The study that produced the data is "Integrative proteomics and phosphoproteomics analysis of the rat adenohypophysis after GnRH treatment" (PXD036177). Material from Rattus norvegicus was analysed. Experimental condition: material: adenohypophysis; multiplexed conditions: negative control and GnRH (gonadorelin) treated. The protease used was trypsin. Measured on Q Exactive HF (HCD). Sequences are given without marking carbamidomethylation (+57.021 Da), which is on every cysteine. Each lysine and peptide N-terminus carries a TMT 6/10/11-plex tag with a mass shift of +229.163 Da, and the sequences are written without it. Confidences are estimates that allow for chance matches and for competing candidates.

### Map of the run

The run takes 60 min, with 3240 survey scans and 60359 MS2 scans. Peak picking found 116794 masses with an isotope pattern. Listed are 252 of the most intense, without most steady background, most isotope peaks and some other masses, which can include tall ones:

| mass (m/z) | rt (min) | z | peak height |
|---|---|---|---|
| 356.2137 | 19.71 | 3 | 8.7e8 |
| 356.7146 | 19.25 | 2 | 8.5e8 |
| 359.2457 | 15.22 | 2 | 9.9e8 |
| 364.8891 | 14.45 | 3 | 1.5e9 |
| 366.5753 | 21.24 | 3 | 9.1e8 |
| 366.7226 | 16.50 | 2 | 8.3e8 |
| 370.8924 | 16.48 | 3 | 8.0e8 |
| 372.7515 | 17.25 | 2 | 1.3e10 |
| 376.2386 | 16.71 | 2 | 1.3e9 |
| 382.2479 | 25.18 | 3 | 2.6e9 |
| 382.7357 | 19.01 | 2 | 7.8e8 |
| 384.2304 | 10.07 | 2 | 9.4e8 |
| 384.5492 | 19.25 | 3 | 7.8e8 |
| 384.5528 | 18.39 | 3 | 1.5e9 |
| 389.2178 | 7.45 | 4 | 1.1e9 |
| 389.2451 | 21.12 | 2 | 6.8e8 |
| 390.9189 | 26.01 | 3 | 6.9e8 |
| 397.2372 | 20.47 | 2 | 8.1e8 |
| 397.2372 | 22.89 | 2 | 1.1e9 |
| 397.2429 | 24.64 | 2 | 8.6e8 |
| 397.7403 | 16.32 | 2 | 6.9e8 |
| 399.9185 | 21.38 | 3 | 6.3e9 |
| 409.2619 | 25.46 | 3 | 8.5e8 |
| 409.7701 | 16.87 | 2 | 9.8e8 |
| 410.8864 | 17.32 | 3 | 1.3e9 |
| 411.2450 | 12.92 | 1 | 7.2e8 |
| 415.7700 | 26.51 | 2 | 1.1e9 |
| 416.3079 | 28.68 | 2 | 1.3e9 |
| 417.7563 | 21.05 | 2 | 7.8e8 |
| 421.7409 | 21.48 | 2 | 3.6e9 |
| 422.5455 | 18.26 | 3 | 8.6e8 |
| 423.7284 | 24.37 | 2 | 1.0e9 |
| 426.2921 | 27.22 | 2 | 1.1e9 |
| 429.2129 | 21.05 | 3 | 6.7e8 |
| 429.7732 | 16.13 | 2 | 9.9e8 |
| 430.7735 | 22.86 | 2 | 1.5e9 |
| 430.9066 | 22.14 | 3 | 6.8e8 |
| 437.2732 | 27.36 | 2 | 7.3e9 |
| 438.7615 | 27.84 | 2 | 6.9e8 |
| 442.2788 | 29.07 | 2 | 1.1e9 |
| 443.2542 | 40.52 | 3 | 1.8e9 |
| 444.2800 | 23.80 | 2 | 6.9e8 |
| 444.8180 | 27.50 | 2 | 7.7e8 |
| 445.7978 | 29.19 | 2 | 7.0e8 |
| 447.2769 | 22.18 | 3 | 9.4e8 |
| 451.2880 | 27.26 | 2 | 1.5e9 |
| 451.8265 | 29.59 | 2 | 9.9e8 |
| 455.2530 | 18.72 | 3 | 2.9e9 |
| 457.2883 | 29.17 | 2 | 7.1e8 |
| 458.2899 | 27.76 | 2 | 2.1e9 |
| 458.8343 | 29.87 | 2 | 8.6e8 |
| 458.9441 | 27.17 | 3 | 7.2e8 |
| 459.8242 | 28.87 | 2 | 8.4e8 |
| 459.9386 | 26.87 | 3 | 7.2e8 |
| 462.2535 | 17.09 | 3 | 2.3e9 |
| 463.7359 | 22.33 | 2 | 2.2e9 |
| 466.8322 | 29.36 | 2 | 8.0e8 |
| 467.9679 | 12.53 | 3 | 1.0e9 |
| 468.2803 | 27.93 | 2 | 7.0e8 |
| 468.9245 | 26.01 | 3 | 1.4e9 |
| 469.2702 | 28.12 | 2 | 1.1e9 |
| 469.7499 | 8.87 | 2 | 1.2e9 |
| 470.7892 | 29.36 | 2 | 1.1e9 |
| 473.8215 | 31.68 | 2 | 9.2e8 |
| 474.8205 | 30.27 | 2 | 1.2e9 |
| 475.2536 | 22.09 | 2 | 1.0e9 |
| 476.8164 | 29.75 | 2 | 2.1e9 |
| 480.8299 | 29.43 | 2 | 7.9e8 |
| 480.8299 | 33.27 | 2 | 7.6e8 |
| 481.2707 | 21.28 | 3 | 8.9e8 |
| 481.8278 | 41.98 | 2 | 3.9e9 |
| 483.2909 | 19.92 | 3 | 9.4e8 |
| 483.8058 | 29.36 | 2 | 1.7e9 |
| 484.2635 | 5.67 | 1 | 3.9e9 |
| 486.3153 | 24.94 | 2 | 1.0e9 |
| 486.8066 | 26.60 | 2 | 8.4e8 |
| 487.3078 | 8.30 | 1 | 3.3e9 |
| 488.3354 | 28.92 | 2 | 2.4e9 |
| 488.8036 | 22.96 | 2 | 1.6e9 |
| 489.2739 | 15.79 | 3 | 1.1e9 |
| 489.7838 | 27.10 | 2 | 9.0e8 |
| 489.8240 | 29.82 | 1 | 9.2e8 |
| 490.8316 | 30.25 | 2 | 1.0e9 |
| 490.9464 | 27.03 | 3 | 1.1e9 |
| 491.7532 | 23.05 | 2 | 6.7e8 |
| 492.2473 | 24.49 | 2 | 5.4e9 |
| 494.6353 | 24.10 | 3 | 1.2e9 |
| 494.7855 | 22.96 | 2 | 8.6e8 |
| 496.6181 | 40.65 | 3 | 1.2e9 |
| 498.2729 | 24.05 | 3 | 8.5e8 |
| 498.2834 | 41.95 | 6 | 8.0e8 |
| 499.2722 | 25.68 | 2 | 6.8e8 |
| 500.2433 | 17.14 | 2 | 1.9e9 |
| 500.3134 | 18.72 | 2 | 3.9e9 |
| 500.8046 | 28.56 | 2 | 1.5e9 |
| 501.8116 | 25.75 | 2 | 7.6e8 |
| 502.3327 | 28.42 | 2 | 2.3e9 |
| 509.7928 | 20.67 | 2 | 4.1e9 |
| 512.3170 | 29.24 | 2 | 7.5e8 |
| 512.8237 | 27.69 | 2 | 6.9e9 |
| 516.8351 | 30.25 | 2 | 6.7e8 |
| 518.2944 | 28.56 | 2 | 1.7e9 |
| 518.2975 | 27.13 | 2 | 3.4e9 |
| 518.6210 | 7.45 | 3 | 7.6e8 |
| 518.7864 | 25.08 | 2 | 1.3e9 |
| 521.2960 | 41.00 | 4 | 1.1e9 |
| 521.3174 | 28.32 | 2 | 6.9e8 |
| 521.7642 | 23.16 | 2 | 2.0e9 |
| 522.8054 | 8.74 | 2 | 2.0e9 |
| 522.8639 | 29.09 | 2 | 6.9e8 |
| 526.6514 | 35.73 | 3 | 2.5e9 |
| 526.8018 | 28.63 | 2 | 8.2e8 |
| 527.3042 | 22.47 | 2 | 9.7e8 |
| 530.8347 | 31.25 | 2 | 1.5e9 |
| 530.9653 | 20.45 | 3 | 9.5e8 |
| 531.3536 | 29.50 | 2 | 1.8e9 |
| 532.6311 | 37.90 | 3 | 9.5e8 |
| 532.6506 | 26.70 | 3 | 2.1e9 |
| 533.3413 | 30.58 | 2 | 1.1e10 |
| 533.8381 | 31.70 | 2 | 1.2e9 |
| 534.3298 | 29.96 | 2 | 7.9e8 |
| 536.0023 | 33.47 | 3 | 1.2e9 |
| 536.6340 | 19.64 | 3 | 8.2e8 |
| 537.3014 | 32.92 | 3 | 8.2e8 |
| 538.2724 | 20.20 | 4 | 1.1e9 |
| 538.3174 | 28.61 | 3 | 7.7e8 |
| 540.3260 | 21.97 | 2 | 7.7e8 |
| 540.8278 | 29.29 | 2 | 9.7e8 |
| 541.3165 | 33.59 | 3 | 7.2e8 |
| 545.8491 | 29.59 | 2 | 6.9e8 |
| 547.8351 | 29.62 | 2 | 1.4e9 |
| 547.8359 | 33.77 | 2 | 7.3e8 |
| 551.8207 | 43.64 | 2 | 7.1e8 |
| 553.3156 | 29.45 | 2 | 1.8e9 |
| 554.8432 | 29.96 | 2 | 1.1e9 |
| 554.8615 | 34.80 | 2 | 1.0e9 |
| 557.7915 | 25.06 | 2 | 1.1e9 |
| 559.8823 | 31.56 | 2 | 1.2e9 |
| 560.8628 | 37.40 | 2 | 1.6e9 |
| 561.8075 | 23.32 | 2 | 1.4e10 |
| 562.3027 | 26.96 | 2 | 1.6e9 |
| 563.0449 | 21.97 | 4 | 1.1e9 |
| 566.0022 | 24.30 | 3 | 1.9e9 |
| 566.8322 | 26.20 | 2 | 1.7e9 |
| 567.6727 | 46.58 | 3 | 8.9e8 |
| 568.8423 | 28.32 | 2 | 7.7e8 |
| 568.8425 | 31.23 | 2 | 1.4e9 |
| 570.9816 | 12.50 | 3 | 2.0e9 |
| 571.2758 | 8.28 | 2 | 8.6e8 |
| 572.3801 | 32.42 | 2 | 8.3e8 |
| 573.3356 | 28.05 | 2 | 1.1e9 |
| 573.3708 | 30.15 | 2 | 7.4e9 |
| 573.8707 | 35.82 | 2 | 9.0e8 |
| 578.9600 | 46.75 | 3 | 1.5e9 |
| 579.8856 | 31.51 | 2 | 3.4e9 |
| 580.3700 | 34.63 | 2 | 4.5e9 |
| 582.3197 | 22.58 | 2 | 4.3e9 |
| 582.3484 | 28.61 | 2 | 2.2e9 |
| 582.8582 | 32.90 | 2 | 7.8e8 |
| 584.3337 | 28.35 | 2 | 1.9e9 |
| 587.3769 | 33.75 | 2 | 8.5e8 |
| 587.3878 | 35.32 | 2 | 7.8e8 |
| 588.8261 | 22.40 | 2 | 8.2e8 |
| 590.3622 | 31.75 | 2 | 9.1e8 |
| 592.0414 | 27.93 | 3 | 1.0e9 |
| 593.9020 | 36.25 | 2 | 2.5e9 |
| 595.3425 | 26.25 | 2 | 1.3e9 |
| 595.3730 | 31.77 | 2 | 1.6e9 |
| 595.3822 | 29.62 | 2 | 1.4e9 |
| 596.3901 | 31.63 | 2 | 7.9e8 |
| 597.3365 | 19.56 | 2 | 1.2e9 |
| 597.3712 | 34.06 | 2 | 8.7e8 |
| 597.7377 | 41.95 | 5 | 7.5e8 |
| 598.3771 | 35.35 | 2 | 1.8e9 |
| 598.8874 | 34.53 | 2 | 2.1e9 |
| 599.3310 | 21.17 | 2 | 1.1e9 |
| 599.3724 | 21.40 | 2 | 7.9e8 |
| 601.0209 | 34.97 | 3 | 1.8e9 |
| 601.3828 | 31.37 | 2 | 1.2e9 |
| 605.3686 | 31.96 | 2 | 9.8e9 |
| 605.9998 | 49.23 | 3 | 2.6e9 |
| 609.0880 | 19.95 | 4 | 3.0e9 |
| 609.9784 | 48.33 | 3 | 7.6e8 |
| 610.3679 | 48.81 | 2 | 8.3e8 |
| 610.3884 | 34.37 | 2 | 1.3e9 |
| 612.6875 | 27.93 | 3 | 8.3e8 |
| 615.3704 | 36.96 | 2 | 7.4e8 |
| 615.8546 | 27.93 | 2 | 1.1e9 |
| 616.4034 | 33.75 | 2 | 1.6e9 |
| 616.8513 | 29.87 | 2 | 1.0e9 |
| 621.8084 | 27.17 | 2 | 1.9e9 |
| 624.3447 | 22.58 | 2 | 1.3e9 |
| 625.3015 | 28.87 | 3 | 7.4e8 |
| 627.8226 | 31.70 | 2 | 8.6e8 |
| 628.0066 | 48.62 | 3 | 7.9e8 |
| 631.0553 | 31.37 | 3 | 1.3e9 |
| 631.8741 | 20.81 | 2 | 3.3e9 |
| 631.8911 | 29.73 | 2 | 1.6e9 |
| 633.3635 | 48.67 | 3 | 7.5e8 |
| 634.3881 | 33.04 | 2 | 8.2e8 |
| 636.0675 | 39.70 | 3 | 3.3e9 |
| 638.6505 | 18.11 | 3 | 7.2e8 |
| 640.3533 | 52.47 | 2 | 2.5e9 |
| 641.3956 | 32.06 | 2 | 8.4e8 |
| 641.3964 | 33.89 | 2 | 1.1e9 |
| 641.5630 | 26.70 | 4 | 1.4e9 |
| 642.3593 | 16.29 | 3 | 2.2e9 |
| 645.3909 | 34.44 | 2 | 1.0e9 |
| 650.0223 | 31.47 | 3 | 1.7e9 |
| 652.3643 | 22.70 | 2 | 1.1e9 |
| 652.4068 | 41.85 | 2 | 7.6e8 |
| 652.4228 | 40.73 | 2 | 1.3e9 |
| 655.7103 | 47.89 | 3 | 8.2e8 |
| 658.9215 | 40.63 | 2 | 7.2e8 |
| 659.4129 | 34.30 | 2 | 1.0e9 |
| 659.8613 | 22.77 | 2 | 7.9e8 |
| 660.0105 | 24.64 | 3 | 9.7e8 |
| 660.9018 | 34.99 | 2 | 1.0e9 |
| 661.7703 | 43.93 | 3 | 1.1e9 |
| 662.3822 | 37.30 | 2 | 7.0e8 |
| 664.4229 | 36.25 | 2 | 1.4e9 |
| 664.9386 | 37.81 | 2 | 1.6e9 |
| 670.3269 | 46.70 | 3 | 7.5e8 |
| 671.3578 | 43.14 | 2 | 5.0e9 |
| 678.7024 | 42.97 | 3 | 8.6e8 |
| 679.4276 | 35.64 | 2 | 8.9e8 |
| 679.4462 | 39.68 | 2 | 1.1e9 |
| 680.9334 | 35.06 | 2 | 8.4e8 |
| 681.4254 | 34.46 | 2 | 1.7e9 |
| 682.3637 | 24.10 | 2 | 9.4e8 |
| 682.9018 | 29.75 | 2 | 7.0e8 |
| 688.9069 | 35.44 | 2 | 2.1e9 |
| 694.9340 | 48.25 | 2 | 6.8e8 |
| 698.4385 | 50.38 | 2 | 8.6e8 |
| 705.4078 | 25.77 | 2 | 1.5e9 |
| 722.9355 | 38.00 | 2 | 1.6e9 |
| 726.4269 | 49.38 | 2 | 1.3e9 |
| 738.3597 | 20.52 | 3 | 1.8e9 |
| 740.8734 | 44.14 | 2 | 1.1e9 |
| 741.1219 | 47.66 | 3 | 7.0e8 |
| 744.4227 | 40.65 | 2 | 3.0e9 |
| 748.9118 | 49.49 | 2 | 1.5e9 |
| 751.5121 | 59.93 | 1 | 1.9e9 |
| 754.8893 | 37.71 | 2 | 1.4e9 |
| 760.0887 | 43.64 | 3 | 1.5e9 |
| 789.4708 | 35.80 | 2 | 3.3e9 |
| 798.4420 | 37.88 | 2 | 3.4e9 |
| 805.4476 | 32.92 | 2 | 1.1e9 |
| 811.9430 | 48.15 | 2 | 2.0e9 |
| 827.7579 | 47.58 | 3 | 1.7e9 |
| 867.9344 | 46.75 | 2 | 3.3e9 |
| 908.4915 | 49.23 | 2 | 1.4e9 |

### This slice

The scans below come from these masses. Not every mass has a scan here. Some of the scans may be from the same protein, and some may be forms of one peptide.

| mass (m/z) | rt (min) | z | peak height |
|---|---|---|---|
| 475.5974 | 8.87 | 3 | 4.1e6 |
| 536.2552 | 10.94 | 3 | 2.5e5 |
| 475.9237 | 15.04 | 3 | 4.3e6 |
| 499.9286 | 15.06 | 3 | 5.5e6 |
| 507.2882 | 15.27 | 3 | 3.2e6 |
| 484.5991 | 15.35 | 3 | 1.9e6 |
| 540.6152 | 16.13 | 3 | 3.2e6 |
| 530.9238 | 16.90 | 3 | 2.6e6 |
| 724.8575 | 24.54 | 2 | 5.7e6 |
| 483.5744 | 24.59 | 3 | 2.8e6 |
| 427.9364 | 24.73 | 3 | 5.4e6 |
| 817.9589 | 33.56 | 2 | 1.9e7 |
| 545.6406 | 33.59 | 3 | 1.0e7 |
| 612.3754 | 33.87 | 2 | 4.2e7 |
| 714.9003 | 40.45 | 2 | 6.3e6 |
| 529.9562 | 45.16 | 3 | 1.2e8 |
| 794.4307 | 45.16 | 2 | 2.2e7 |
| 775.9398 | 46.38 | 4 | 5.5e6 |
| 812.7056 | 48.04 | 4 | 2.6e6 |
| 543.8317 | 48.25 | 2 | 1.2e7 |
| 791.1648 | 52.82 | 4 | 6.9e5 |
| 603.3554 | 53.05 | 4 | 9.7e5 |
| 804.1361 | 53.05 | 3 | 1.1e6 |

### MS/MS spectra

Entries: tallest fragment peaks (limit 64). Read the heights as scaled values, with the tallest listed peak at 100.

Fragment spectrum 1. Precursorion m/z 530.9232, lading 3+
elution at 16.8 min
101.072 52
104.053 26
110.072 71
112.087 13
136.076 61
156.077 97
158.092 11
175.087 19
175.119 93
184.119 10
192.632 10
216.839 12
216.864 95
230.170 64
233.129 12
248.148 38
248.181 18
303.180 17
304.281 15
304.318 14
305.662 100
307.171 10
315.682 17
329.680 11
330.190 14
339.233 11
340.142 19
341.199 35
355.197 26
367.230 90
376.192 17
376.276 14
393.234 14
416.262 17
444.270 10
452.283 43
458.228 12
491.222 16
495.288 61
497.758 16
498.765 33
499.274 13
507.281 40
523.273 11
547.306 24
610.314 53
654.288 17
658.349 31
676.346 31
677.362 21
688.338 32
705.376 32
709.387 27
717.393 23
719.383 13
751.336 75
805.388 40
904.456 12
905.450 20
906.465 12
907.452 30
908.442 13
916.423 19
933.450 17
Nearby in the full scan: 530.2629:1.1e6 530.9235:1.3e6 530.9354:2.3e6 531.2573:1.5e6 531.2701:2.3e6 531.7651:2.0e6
Explained peaks: y1 = 175.12; y3 = 376.19; y4 = 491.22; y5 = 654.29; y6 = 751.34; b1 = 367.23; b1²⁺ = 184.12; b2 = 495.29; b2²⁺ = 248.15; b3 = 610.31; b3²⁺ = 305.66; b4 = 709.39; b4²⁺ = 355.20; y1-NH3 = 158.09; a1 = 339.23; imm(Q) = 101.07; imm(M) = 104.05; imm(H) = 110.07; imm(R-NH3) = 112.09; imm(Y) = 136.08; cleaved tag = 230.17
Match: HQDVMPYDSNR [almost certain]
Protein: Tyrosine-protein phosphatase non-receptor type 23 (Ptpn23, O88902)

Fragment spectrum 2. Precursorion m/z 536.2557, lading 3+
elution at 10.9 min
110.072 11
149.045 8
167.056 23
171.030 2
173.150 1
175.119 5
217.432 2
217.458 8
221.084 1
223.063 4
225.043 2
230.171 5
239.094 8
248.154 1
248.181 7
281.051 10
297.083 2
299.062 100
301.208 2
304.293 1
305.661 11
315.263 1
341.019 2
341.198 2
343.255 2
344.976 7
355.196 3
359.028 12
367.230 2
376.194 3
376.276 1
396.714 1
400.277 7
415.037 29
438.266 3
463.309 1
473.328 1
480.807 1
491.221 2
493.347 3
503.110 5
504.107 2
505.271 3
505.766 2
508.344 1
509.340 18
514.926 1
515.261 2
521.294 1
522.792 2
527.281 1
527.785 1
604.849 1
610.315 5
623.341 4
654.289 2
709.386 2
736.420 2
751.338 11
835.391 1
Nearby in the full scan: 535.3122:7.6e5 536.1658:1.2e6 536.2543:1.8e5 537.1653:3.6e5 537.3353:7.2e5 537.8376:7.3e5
Against scan 1, the neutral mass is about 16.00 Da heavier. Recurring here: scan 1's b3²⁺, b4, b4²⁺, y1, y3, y4, y5 and y6.
Explained peaks: y1 = 175.12; y3 = 376.19; y4 = 491.22; y5 = 654.29; y6 = 751.34; b1 = 367.23; b3 = 610.32; b3²⁺ = 305.66; b4 = 709.39; b4²⁺ = 355.20; prec-CH4SO³⁺ = 514.93; imm(H) = 110.07; cleaved tag = 230.17; prec-CH4SO³⁺ isotope = 515.26
Match: HQDVM(+15.99)PYDSNR [almost certain]
Protein: Tyrosine-protein phosphatase non-receptor type 23 (Ptpn23, O88902)

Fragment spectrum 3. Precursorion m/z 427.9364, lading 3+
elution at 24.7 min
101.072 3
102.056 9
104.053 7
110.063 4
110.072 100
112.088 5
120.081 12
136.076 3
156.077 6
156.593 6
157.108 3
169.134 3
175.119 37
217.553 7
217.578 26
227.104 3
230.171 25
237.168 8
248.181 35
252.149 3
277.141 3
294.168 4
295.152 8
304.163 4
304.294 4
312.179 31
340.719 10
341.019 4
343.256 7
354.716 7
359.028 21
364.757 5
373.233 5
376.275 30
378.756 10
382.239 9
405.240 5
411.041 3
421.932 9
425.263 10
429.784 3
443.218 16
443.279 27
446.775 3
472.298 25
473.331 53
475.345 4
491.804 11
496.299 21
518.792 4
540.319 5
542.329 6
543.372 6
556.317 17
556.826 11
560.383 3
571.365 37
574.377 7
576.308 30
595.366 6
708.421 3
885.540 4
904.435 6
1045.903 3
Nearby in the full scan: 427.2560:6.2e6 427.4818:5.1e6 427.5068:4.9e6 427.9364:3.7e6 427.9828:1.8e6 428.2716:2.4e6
Explained peaks: nothing assigned
Match: no reliable match

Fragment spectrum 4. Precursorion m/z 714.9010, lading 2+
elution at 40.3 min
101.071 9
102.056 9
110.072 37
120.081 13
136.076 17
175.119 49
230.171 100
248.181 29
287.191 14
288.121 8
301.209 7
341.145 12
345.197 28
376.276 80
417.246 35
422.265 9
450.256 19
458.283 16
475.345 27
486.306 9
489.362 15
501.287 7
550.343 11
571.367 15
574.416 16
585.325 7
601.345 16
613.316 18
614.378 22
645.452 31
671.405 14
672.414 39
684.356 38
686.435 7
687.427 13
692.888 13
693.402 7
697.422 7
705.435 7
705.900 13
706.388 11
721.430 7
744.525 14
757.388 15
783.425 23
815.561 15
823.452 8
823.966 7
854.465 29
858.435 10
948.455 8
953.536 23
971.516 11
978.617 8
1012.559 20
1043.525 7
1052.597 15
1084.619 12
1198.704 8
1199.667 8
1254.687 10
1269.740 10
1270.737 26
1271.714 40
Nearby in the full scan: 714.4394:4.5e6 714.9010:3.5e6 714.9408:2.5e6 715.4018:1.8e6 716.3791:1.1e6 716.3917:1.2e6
Explained peaks: y1 = 175.12; y3 = 417.25; y6 = 757.39; y7 = 858.44; y8 = 971.52; b1 = 345.20; b2 = 458.28; b3 = 571.37; b4 = 672.41; b7 = 1012.56; b9 = 1254.69; prec-H2O²⁺ = 705.90; prec-NH3²⁺ = 706.39; int PQD = 341.15; imm(Q) = 101.07; imm(E) = 102.06; cleaved tag = 230.17
Match: DILTPQDLER [almost certain]
Protein: Pyridine nucleotide-disulfide oxidoreductase domain-containing protein 2 (Pyroxd2, Q68FT3)
Probable co-eluting peptide: GYYAVAVVK [z=2] - y1 = 376.28; b2 = 450.26; y2 = 475.35; y3 = 574.42; b3 = 613.32; y4 = 645.45; b4 = 684.36; y5 = 744.53; b5 = 783.43; y6 = 815.56; b6 = 854.47; b7 = 953.54; y7 = 978.62; b8 = 1052.60

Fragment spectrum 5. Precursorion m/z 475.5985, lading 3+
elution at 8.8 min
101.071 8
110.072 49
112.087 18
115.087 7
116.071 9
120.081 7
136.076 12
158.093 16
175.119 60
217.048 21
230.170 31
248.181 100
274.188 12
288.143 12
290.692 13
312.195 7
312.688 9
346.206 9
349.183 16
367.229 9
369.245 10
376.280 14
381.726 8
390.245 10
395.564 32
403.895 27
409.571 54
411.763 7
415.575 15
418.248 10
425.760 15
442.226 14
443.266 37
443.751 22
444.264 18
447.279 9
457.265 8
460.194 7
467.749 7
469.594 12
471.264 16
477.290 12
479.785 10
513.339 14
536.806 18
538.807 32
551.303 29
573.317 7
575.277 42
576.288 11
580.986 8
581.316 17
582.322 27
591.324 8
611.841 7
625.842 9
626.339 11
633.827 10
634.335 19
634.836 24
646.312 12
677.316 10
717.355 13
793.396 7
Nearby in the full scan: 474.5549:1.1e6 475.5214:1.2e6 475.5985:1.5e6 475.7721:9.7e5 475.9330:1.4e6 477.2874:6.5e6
Explained peaks: y1 = 175.12; y3 = 349.18; y5 = 575.28; y5²⁺ = 288.14; y6 = 646.31; y7 = 717.36; b3²⁺ = 290.69; b5²⁺ = 390.25; b6²⁺ = 425.76; b8²⁺ = 538.81; b9²⁺ = 582.32; b10²⁺ = 625.84; y1-NH3 = 158.09; b4-NH3²⁺ = 346.21; b5-NH3²⁺ = 381.73; b9-H2O²⁺ = 573.32; prec-H2O³⁺ = 469.59; imm(Q) = 101.07; imm(R-NH3) = 112.09; cleaved tag = 230.17; b10²⁺ isotope = 626.34
Match: RPPQAAPESSR [almost certain]
Protein: Uncharacterized protein C6orf47 homolog (G4, Q6MG51)

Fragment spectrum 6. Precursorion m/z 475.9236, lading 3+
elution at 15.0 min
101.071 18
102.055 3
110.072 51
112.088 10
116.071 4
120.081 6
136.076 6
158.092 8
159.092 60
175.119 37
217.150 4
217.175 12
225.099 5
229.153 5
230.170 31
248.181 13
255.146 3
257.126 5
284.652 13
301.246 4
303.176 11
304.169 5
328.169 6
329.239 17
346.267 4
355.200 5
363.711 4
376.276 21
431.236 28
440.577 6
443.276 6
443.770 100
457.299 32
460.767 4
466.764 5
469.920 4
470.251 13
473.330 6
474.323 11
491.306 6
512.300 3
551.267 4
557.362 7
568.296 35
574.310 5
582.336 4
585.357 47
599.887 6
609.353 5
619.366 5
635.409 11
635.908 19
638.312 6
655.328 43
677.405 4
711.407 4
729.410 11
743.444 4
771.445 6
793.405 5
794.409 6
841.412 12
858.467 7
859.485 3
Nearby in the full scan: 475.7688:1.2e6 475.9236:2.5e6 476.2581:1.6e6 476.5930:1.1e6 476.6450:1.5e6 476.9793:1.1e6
Explained peaks: y1 = 175.12; y2 = 303.18; y3 = 431.24; y4 = 568.30; y4²⁺ = 284.65; y5 = 655.33; y5²⁺ = 328.17; y6 = 841.41; b1 = 329.24; b2 = 457.30; b3 = 585.36; b5 = 858.47; y1-NH3 = 158.09; y4-NH3 = 551.27; a1 = 301.25; a3 = 557.36; prec-H2O³⁺ = 469.92; prec-NH3³⁺ = 470.25; int SH = 225.10; int QQ = 257.13; imm(Q) = 101.07; imm(H) = 110.07; imm(R-NH3) = 112.09; imm(W) = 159.09; cleaved tag = 230.17
Match: VQQWSHQQR [almost certain]
Protein: Breakpoint cluster region protein (Bcr, F1LXF1)

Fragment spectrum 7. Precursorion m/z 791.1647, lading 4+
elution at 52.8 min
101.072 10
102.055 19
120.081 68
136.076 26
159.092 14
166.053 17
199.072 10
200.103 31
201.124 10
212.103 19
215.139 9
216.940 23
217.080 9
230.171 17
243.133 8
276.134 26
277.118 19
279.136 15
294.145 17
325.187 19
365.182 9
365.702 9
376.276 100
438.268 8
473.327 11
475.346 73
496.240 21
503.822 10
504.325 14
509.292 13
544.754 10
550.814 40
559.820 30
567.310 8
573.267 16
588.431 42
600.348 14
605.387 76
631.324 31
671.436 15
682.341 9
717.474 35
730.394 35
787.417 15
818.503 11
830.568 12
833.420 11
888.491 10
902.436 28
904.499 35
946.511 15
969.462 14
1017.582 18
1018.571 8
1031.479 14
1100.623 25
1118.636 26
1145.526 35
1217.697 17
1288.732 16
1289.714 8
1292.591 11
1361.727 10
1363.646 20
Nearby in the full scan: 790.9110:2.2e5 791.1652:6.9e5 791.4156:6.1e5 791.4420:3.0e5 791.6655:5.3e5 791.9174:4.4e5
Explained peaks: y1 = 376.28; y2 = 475.35; y3 = 588.43; y4 = 717.47; y5 = 830.57; y10 = 1361.73; b4 = 631.32; b5 = 730.39; b6 = 787.42; b7 = 902.44; b8 = 1031.48; b10 = 1145.53; b11 = 1292.59; b12 = 1363.65; y8-NH3 = 1100.62; y8-NH3²⁺ = 550.81; int SE-H2O = 199.07; int PN = 212.10; int LE-CO = 215.14; int SE = 217.08; int LE = 243.13; int GFA = 276.13; int PNI = 325.19; int PNIL = 438.27; int PNILE = 567.31; int PNILEN(+0.98) = 682.34; imm(E) = 102.06; imm(F) = 120.08; cleaved tag = 230.17
Match: DATNVGDEGGFAPNILEN(+0.98)SEALELVK [more likely than not]; else DATNVGDEGGFAPN(+0.98)ILENSEALELVK [less likely]
Localization is not certain.
Protein: Gamma-enolase (Eno2, P07323)

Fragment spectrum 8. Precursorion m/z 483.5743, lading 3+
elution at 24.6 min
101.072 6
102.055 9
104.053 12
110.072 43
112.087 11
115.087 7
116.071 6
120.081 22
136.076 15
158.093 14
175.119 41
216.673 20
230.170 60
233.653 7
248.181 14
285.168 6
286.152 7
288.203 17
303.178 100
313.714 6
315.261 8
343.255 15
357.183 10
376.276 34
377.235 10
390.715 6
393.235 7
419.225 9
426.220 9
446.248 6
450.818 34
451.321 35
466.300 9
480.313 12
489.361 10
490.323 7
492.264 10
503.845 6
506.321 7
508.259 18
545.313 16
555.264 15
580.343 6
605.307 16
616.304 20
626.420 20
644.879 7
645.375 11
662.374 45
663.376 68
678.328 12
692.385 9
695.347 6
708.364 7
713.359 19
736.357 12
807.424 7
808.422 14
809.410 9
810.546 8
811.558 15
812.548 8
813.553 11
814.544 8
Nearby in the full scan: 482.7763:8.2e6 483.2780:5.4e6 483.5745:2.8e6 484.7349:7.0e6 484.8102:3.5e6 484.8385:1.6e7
Explained peaks: y1 = 175.12; y2 = 303.18; y5 = 616.30; y6 = 713.36; y6²⁺ = 357.18; b1 = 393.24; b2 = 508.26; b3 = 605.31; b4 = 736.36; y1-NH3 = 158.09; y2-H2O = 285.17; y2-NH3 = 286.15; y6-H2O = 695.35; a4 = 708.36; imm(Q) = 101.07; imm(E) = 102.06; imm(M) = 104.05; imm(R-NH3) = 112.09; imm(Y) = 136.08; cleaved tag = 230.17
Match: YDPMPPESQR [almost certain]
Protein: 1-phosphatidylinositol 4,5-bisphosphate phosphodiesterase gamma-2 (Plcg2, P24135)

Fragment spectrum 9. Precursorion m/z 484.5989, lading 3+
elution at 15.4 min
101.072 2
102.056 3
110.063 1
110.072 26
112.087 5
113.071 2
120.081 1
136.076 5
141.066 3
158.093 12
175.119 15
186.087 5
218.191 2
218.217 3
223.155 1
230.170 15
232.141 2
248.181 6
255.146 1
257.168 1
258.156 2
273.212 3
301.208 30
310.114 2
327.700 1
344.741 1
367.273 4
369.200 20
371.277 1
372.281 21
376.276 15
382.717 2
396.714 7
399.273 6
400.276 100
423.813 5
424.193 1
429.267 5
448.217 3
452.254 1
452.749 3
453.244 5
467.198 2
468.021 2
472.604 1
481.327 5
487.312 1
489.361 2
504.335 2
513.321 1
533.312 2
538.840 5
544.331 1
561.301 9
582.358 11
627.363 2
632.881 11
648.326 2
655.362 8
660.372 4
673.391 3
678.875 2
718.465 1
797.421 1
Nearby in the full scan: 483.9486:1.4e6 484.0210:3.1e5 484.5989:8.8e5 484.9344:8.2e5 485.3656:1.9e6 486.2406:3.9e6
Explained peaks: y1 = 175.12; y2 = 232.14; y4 = 448.22; y5 = 561.30; y6 = 660.37; y7 = 797.42; b1 = 301.21; b2 = 429.27; b4 = 655.36; b5²⁺ = 396.71; y1-NH3 = 158.09; a1 = 273.21; a4 = 627.36; imm(Q) = 101.07; imm(E) = 102.06; imm(H) = 110.07; imm(R-NH3) = 112.09; cleaved tag = 230.17
Match: AQPEHVISQ(+0.98)GR [almost certain]
Protein: 3-mercaptopyruvate sulfurtransferase (Mpst, P97532)

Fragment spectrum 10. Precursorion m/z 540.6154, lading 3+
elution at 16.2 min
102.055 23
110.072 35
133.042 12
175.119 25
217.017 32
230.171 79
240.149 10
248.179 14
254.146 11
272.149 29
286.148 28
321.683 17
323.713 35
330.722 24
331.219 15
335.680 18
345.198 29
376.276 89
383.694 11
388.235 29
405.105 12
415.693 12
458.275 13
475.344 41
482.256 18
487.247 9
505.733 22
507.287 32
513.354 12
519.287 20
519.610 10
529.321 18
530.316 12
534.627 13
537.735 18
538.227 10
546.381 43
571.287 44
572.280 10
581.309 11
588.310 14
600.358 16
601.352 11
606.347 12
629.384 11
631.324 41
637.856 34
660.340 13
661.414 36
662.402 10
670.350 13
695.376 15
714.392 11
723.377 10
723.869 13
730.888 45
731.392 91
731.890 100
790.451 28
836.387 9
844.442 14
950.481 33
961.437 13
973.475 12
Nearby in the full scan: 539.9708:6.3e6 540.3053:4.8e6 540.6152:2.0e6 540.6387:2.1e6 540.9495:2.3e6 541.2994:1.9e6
Explained peaks: y1 = 376.28; y2 = 475.34; y3 = 546.38; y4 = 661.41; y5 = 790.45; y6 = 950.48; b3 = 571.29; b3²⁺ = 286.15; b4 = 670.35; b4²⁺ = 335.68; b5²⁺ = 415.69; b7²⁺ = 537.74; b3-CH4SO = 507.29; int CED = 405.11; imm(E) = 102.06; imm(H) = 110.07; imm(C(cam)) = 133.04; cleaved tag = 230.17
Match: GM(+15.99)HVCEDAVK [almost certain]
Protein: Numb-like protein (Numbl, A1L1I3)

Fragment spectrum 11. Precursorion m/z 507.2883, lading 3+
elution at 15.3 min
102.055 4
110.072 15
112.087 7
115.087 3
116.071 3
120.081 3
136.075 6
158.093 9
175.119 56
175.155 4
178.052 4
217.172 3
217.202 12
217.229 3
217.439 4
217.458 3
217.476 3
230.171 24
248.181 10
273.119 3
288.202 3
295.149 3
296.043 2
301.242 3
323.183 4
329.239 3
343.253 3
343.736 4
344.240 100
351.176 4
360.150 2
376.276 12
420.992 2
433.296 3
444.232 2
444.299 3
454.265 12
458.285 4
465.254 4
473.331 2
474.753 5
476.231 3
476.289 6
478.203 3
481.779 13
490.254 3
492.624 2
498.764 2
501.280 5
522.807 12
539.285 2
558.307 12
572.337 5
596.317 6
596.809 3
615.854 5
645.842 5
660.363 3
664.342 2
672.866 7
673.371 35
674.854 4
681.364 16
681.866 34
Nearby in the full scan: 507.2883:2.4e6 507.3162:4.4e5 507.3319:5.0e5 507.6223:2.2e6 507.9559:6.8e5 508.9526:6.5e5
Explained peaks: y1 = 175.12; y6²⁺ = 481.78; y7²⁺ = 539.29; y8²⁺ = 596.32; b1 = 329.24; b3 = 558.31; b4²⁺ = 458.29; b5²⁺ = 522.81; b6²⁺ = 572.34; b7²⁺ = 615.85; b8²⁺ = 673.37; y1-NH3 = 158.09; y2-NH3 = 273.12; y3-NH3 = 360.15; a1 = 301.24; prec-H2O³⁺ = 501.28; imm(E) = 102.06; imm(R-NH3) = 112.09; cleaved tag = 230.17
Match: VNDKEVSDR [almost certain]
Protein: Breakpoint cluster region protein (Bcr, F1LXF1)

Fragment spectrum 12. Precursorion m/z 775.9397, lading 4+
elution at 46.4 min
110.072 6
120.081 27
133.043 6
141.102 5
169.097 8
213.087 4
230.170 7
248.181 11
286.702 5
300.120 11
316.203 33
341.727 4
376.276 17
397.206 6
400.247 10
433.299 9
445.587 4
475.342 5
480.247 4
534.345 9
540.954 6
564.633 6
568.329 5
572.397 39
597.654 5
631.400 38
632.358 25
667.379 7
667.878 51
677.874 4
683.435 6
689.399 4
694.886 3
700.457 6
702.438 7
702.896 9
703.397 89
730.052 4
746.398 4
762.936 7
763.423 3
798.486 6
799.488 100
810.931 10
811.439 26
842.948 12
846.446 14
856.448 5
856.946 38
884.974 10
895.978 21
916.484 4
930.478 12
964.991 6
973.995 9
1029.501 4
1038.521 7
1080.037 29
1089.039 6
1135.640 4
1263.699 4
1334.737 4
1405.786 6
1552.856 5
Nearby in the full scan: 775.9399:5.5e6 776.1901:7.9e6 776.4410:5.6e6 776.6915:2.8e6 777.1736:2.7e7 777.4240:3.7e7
Explained peaks: y1 = 376.28; y2 = 475.34; y3 = 572.40; y3²⁺ = 286.70; y4 = 700.46; b7²⁺ = 677.87; b8²⁺ = 746.40; b9²⁺ = 810.93; b9³⁺ = 540.95; b10²⁺ = 846.45; b10³⁺ = 564.63; b11²⁺ = 895.98; b11³⁺ = 597.65; y4-NH3 = 683.44; b3-H2O = 798.49; int EAVP = 397.21; imm(H) = 110.07; imm(F) = 120.08; cleaved tag = 230.17
Match: KDNDFIYHEAVPALDTLQPVK [highly likely]
Protein: Tyrosine-protein phosphatase non-receptor type 23 (Ptpn23, O88902)

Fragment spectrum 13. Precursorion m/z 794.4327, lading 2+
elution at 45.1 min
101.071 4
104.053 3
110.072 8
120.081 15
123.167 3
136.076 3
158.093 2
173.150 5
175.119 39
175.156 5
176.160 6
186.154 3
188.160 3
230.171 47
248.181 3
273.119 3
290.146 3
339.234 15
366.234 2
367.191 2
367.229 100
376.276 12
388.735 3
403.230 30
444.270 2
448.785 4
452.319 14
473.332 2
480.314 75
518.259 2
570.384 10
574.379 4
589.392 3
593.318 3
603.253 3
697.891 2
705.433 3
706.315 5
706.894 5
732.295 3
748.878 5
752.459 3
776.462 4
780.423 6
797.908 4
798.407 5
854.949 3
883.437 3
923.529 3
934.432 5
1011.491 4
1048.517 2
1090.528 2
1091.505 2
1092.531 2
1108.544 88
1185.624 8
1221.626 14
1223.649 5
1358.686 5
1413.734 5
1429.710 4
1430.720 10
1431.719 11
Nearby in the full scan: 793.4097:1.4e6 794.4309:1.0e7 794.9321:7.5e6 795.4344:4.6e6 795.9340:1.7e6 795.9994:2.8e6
Explained peaks: y1 = 175.12; y2 = 290.15; y3 = 403.23; y4 = 518.26; y7 = 883.44; y9 = 1011.49; y10 = 1108.54; y11 = 1221.63; b1 = 367.23; b2 = 480.31; b6 = 776.46; b6²⁺ = 388.74; b7 = 923.53; b9 = 1185.62; b9²⁺ = 593.32; b11 = 1413.73; y1-NH3 = 158.09; y2-NH3 = 273.12; y10-H2O = 1090.53; a1 = 339.23; a2 = 452.32; imm(H) = 110.07; imm(F) = 120.08; cleaved tag = 230.17
Match: HIPGAAFFDIDR [almost certain]
Protein: 3-mercaptopyruvate sulfurtransferase (Mpst, P97532)

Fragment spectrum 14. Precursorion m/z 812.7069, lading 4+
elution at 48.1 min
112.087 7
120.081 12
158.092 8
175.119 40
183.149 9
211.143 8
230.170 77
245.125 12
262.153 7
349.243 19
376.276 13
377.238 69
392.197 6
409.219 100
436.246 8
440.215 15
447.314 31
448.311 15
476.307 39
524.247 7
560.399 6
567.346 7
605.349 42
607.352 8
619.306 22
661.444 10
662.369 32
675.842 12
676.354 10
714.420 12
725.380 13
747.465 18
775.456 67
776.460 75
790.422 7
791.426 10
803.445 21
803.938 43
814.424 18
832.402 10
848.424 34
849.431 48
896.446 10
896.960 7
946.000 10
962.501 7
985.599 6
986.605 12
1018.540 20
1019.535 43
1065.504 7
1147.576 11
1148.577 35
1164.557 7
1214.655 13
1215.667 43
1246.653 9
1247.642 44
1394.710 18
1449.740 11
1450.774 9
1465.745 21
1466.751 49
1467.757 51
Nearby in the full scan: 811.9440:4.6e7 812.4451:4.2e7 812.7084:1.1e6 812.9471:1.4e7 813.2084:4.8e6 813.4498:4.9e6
Explained peaks: y1 = 376.28; y2 = 447.31; y3 = 560.40; y4 = 661.44; b3 = 567.35; b9²⁺ = 619.31; b10²⁺ = 675.84; b11 = 1449.74; b11²⁺ = 725.38; b15²⁺ = 896.45; b16²⁺ = 946.00; b2-H2O = 436.25; cleaved tag = 230.17
Match: SHLPQDSQDLVLGGDVPISSIQATIAK [highly likely]
Protein: Tyrosine-protein phosphatase non-receptor type 23 (Ptpn23, O88902)

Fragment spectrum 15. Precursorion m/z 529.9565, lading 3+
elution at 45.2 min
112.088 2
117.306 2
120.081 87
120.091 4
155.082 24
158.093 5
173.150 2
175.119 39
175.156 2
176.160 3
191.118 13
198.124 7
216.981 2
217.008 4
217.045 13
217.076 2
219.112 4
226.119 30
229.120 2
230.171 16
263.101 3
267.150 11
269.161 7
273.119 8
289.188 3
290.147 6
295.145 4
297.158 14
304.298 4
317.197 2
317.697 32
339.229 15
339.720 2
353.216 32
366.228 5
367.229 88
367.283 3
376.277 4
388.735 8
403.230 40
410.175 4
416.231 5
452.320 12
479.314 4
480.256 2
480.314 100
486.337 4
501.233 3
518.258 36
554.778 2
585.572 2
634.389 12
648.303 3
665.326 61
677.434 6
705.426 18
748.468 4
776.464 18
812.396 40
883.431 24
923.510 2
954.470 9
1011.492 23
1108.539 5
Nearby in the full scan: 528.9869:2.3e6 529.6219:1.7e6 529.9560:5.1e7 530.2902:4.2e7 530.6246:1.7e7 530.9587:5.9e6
The same neutral mass as scan 13, in a different charge state and at about the same time. The peaks in common include scan 13's b6²⁺, y1, y2, y3, y4, y7, y9 and y10.
Explained peaks: y1 = 175.12; y2 = 290.15; y3 = 403.23; y4 = 518.26; y5 = 665.33; y6 = 812.40; y7 = 883.43; y8 = 954.47; y9 = 1011.49; y10 = 1108.54; y10²⁺ = 554.78; b1 = 367.23; b2 = 480.31; b3²⁺ = 289.19; b4 = 634.39; b4²⁺ = 317.70; b5 = 705.43; b5²⁺ = 353.22; b6 = 776.46; b6²⁺ = 388.74; y1-NH3 = 158.09; y2-NH3 = 273.12; y4-NH3 = 501.23; y5-NH3 = 648.30; a2 = 452.32; a5 = 677.43; a6 = 748.47; int PG = 155.08; int AF-CO = 191.12; int AF = 219.11; int PGA = 226.12; int DI = 229.12; int FD = 263.10; int FF-CO = 267.15; int FF = 295.15; int PGAA = 297.16; int FFD = 410.18; imm(R-NH3) = 112.09; imm(F) = 120.08; cleaved tag = 230.17
Match: HIPGAAFFDIDR [almost certain]
Protein: 3-mercaptopyruvate sulfurtransferase (Mpst, P97532)

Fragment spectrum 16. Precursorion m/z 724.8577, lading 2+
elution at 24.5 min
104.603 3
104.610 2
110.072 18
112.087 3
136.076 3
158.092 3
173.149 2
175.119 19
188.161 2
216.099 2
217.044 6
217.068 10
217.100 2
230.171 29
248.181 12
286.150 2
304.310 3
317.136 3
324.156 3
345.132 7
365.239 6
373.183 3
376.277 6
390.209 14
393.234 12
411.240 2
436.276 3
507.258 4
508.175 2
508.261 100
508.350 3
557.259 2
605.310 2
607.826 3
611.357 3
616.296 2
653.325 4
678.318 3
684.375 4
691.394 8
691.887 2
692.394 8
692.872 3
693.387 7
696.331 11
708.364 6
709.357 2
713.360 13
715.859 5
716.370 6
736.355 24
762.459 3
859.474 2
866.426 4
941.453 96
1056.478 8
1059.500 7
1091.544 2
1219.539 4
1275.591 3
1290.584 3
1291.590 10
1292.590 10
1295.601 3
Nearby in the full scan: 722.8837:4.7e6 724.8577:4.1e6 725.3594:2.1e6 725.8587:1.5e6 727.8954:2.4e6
The same neutral mass as scan 8, in a different charge state and at about the same time. Shared peaks include scan 8's b1, b2, b3, b4, y1 and y6.
Explained peaks: y1 = 175.12; y3 = 390.21; y6 = 713.36; y8 = 941.45; y9 = 1056.48; b1 = 393.23; b2 = 508.26; b3 = 605.31; b4 = 736.36; b7 = 1059.50; y1-NH3 = 158.09; y2-NH3 = 286.15; y3-NH3 = 373.18; y6-NH3 = 696.33; a1 = 365.24; a4 = 708.36; int SQ = 216.10; int PPE = 324.16; imm(R-NH3) = 112.09; imm(Y) = 136.08; cleaved tag = 230.17
Match: YDPMPPESQR [almost certain]
Protein: 1-phosphatidylinositol 4,5-bisphosphate phosphodiesterase gamma-2 (Plcg2, P24135)

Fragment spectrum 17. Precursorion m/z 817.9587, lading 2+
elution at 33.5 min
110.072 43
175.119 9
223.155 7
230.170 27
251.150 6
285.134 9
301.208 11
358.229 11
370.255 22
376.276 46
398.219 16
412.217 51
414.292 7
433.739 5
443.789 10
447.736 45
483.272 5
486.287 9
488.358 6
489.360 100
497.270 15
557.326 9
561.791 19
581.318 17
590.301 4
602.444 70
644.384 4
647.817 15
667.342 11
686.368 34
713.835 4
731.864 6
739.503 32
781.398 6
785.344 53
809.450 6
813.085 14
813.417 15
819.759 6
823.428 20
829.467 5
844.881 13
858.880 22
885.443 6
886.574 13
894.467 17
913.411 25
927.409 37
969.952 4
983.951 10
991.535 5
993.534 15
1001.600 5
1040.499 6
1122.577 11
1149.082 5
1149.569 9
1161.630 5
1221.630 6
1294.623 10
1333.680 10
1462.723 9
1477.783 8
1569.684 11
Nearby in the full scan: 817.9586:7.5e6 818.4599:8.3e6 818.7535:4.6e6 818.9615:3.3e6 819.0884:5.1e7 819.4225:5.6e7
Explained peaks: y1 = 175.12; y9 = 991.54; y11 = 1221.63; b1 = 301.21; b2 = 414.29; b4 = 644.38; b6 = 829.47; prec-NH3²⁺ = 809.45; cleaved tag = 230.17
Match: ALTEANVQYAAVR [highly likely]
Protein: Tyrosine-protein phosphatase non-receptor type 23 (Ptpn23, O88902)

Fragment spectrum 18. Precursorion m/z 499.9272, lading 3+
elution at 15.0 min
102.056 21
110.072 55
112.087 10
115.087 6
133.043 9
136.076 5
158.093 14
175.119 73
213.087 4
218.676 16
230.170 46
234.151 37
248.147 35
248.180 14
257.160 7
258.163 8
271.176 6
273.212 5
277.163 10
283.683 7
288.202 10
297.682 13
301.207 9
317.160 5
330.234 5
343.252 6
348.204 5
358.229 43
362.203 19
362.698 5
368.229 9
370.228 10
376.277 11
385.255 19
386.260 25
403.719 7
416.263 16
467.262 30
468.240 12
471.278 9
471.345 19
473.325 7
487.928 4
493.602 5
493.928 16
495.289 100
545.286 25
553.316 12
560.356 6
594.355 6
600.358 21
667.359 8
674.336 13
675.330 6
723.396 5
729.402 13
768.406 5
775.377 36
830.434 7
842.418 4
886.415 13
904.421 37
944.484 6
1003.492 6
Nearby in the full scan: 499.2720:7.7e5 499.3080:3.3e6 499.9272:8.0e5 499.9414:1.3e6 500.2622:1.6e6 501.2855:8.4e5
Explained peaks: y1 = 175.12; y2 = 288.20; y3 = 385.26; y4 = 545.29; y5 = 674.34; y6 = 775.38; y7 = 904.42; y8 = 1003.49; b1 = 358.23; b2 = 495.29; b2²⁺ = 248.15; b3 = 594.36; b3²⁺ = 297.68; b4 = 723.40; b4²⁺ = 362.20; y1-NH3 = 158.09; y2-NH3 = 271.18; y3-NH3 = 368.23; y7-H2O = 886.42; b5-H2O²⁺ = 403.72; b6-H2O²⁺ = 468.24; a1 = 330.23; prec-H2O³⁺ = 493.93; imm(E) = 102.06; imm(H) = 110.07; imm(R-NH3) = 112.09; imm(C(cam)) = 133.04; cleaved tag = 230.17
Match: QHVETECPLR [almost certain]
Protein: TRAF-type zinc finger domain-containing protein 1 (Trafd1, Q99MM4)
Probable co-eluting peptide: QLEETNHQLR [z=3] - y3 = 416.26; b3 = 600.36; y5 = 667.36; b4 = 729.40; y6 = 768.41; b6 = 944.48

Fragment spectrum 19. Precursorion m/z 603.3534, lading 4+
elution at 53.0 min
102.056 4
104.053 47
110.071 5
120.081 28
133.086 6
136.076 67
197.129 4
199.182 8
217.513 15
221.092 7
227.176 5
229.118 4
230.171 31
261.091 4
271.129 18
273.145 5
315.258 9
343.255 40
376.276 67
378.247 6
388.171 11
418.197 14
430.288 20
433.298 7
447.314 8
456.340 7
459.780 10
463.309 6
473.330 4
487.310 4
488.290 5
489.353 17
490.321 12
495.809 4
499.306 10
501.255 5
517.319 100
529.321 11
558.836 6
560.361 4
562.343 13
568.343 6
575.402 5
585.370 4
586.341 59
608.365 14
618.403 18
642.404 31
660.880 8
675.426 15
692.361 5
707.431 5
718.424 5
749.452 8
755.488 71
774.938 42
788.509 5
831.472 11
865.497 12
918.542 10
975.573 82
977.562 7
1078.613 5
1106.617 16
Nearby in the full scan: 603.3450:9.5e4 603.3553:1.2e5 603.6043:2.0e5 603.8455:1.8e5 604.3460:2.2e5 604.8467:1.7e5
Explained peaks: y1 = 376.28; y2 = 489.35; y3 = 618.40; y4 = 749.45; y6 = 977.56; b6²⁺ = 558.84; b8²⁺ = 660.88; b10²⁺ = 774.94; b11²⁺ = 831.47; imm(E) = 102.06; imm(M) = 104.05; imm(F) = 120.08; cleaved tag = 230.17
Match: TADKIEGFLDIMEIK [almost certain]
Protein: 1-phosphatidylinositol 4,5-bisphosphate phosphodiesterase gamma-2 (Plcg2, P24135)

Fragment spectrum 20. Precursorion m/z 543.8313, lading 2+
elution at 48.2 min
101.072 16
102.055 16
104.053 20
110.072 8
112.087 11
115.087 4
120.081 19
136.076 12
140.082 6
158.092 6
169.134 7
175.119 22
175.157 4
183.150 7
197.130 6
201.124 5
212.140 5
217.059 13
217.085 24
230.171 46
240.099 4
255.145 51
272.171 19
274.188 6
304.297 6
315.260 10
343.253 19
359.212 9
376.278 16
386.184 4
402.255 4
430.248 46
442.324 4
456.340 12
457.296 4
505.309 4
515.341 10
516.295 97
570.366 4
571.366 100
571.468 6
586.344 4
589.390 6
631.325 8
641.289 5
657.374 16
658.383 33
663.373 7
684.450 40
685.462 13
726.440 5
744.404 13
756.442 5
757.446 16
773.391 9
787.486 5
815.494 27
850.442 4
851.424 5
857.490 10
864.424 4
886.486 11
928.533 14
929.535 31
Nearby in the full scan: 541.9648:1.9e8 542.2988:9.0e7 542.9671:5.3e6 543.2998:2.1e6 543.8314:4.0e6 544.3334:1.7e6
Explained peaks: y1 = 175.12; y2 = 272.17; y4 = 516.30; y5 = 631.33; y6 = 744.40; b1 = 343.25; b2 = 456.34; b3 = 571.37; b4 = 684.45; b5 = 815.49; y1-NH3 = 158.09; y2-NH3 = 255.15; y3-NH3 = 386.18; a1 = 315.26; imm(M) = 104.05; imm(R-NH3) = 112.09; cleaved tag = 230.17
Match: LLDLMPR [almost certain]
Protein: Integrator complex subunit 4 (Ints4, A0ABK0LSN0)

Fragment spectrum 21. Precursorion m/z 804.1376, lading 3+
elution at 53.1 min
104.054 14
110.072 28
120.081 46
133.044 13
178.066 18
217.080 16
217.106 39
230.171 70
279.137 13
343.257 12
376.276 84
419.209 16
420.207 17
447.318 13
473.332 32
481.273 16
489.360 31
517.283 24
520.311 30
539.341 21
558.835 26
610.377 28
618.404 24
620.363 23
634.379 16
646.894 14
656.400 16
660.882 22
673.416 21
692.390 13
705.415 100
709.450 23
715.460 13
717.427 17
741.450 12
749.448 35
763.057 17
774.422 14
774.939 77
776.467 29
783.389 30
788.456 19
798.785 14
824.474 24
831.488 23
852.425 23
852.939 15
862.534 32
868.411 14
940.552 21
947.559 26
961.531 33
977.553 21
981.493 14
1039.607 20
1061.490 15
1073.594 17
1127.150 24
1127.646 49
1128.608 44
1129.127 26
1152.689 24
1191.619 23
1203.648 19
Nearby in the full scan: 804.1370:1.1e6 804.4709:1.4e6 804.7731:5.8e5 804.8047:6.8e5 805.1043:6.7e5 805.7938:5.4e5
Same neutral mass as scan 19, in a different charge state and at about the same time. Recurring here: that scan's b8²⁺, b10²⁺, b11²⁺, y1, y2, y3, y4 and y6.
Explained peaks: y1 = 376.28; y2 = 489.36; y3 = 618.40; y4 = 749.45; y5 = 862.53; y6 = 977.55; y12²⁺ = 947.56; b3 = 517.28; b6²⁺ = 558.84; b8²⁺ = 660.88; b9²⁺ = 717.43; b10²⁺ = 774.94; b11²⁺ = 831.49; b13²⁺ = 961.53; imm(M) = 104.05; imm(F) = 120.08; cleaved tag = 230.17
Match: TADKIEGFLDIMEIK [almost certain]
Protein: 1-phosphatidylinositol 4,5-bisphosphate phosphodiesterase gamma-2 (Plcg2, P24135)

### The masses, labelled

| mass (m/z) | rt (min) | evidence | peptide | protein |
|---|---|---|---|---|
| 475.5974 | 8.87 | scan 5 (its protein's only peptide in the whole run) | RPPQAAPESSR | G4 (rests on one peptide) |
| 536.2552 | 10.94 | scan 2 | HQDVM(+15.99)PYDSNR | Ptpn23 |
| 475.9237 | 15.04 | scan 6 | VQQWSHQQR | Bcr |
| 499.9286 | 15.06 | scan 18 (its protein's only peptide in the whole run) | QHVETECPLR | Trafd1 (rests on one peptide) |
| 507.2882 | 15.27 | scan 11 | VNDKEVSDR | Bcr |
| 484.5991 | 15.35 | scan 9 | AQPEHVISQ(+0.98)GR | Mpst |
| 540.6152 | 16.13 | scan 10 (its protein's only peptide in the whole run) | GM(+15.99)HVCEDAVK | Numbl (rests on one peptide) |
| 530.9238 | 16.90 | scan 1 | HQDVMPYDSNR | Ptpn23 |
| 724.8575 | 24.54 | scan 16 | YDPMPPESQR | Plcg2 |
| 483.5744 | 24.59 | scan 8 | YDPMPPESQR | Plcg2 |
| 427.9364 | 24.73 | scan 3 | unknown | - |
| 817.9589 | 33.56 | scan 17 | ALTEANVQYAAVR | Ptpn23 |
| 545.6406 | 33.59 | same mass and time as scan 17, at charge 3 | ALTEANVQYAAVR | Ptpn23 |
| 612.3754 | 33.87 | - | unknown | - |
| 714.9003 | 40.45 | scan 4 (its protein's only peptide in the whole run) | DILTPQDLER | Pyroxd2 (rests on one peptide) |
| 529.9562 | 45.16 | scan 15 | HIPGAAFFDIDR | Mpst |
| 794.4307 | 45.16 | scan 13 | HIPGAAFFDIDR | Mpst |
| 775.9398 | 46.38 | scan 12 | KDNDFIYHEAVPALDTLQPVK | Ptpn23 |
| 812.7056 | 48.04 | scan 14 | SHLPQDSQDLVLGGDVPISSIQATIAK | Ptpn23 |
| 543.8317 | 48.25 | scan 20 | LLDLMPR | Ints4 |
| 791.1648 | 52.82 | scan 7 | DATNVGDEGGFAPNILEN(+0.98)SEALELVK (site uncertain) | Eno2 |
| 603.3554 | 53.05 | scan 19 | TADKIEGFLDIMEIK | Plcg2 |
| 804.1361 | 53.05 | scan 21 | TADKIEGFLDIMEIK | Plcg2 |

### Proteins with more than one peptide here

- Scans 1, 2, 12, 14 and 17: 4 peptides of Tyrosine-protein phosphatase non-receptor type 23 (Ptpn23, O88902). These scans cover residues 139-159, 456-468, 1086-1096 and 1341-1367 of its 1499 residues.
- Scans 6 and 11: 2 peptides of Breakpoint cluster region protein (Bcr, F1LXF1). These scans cover residues 192-200 and 567-575 of its 1270 residues.
- Scans 8, 16, 19 and 21: 2 peptides of 1-phosphatidylinositol 4,5-bisphosphate phosphodiesterase gamma-2 (Plcg2, P24135). These scans cover residues 57-71 and 1048-1057 of its 1265 residues.
- Scans 9, 13 and 15: 2 peptides of 3-mercaptopyruvate sulfurtransferase (Mpst, P97532). These scans cover residues 53-64 and 283-293 of its 297 residues.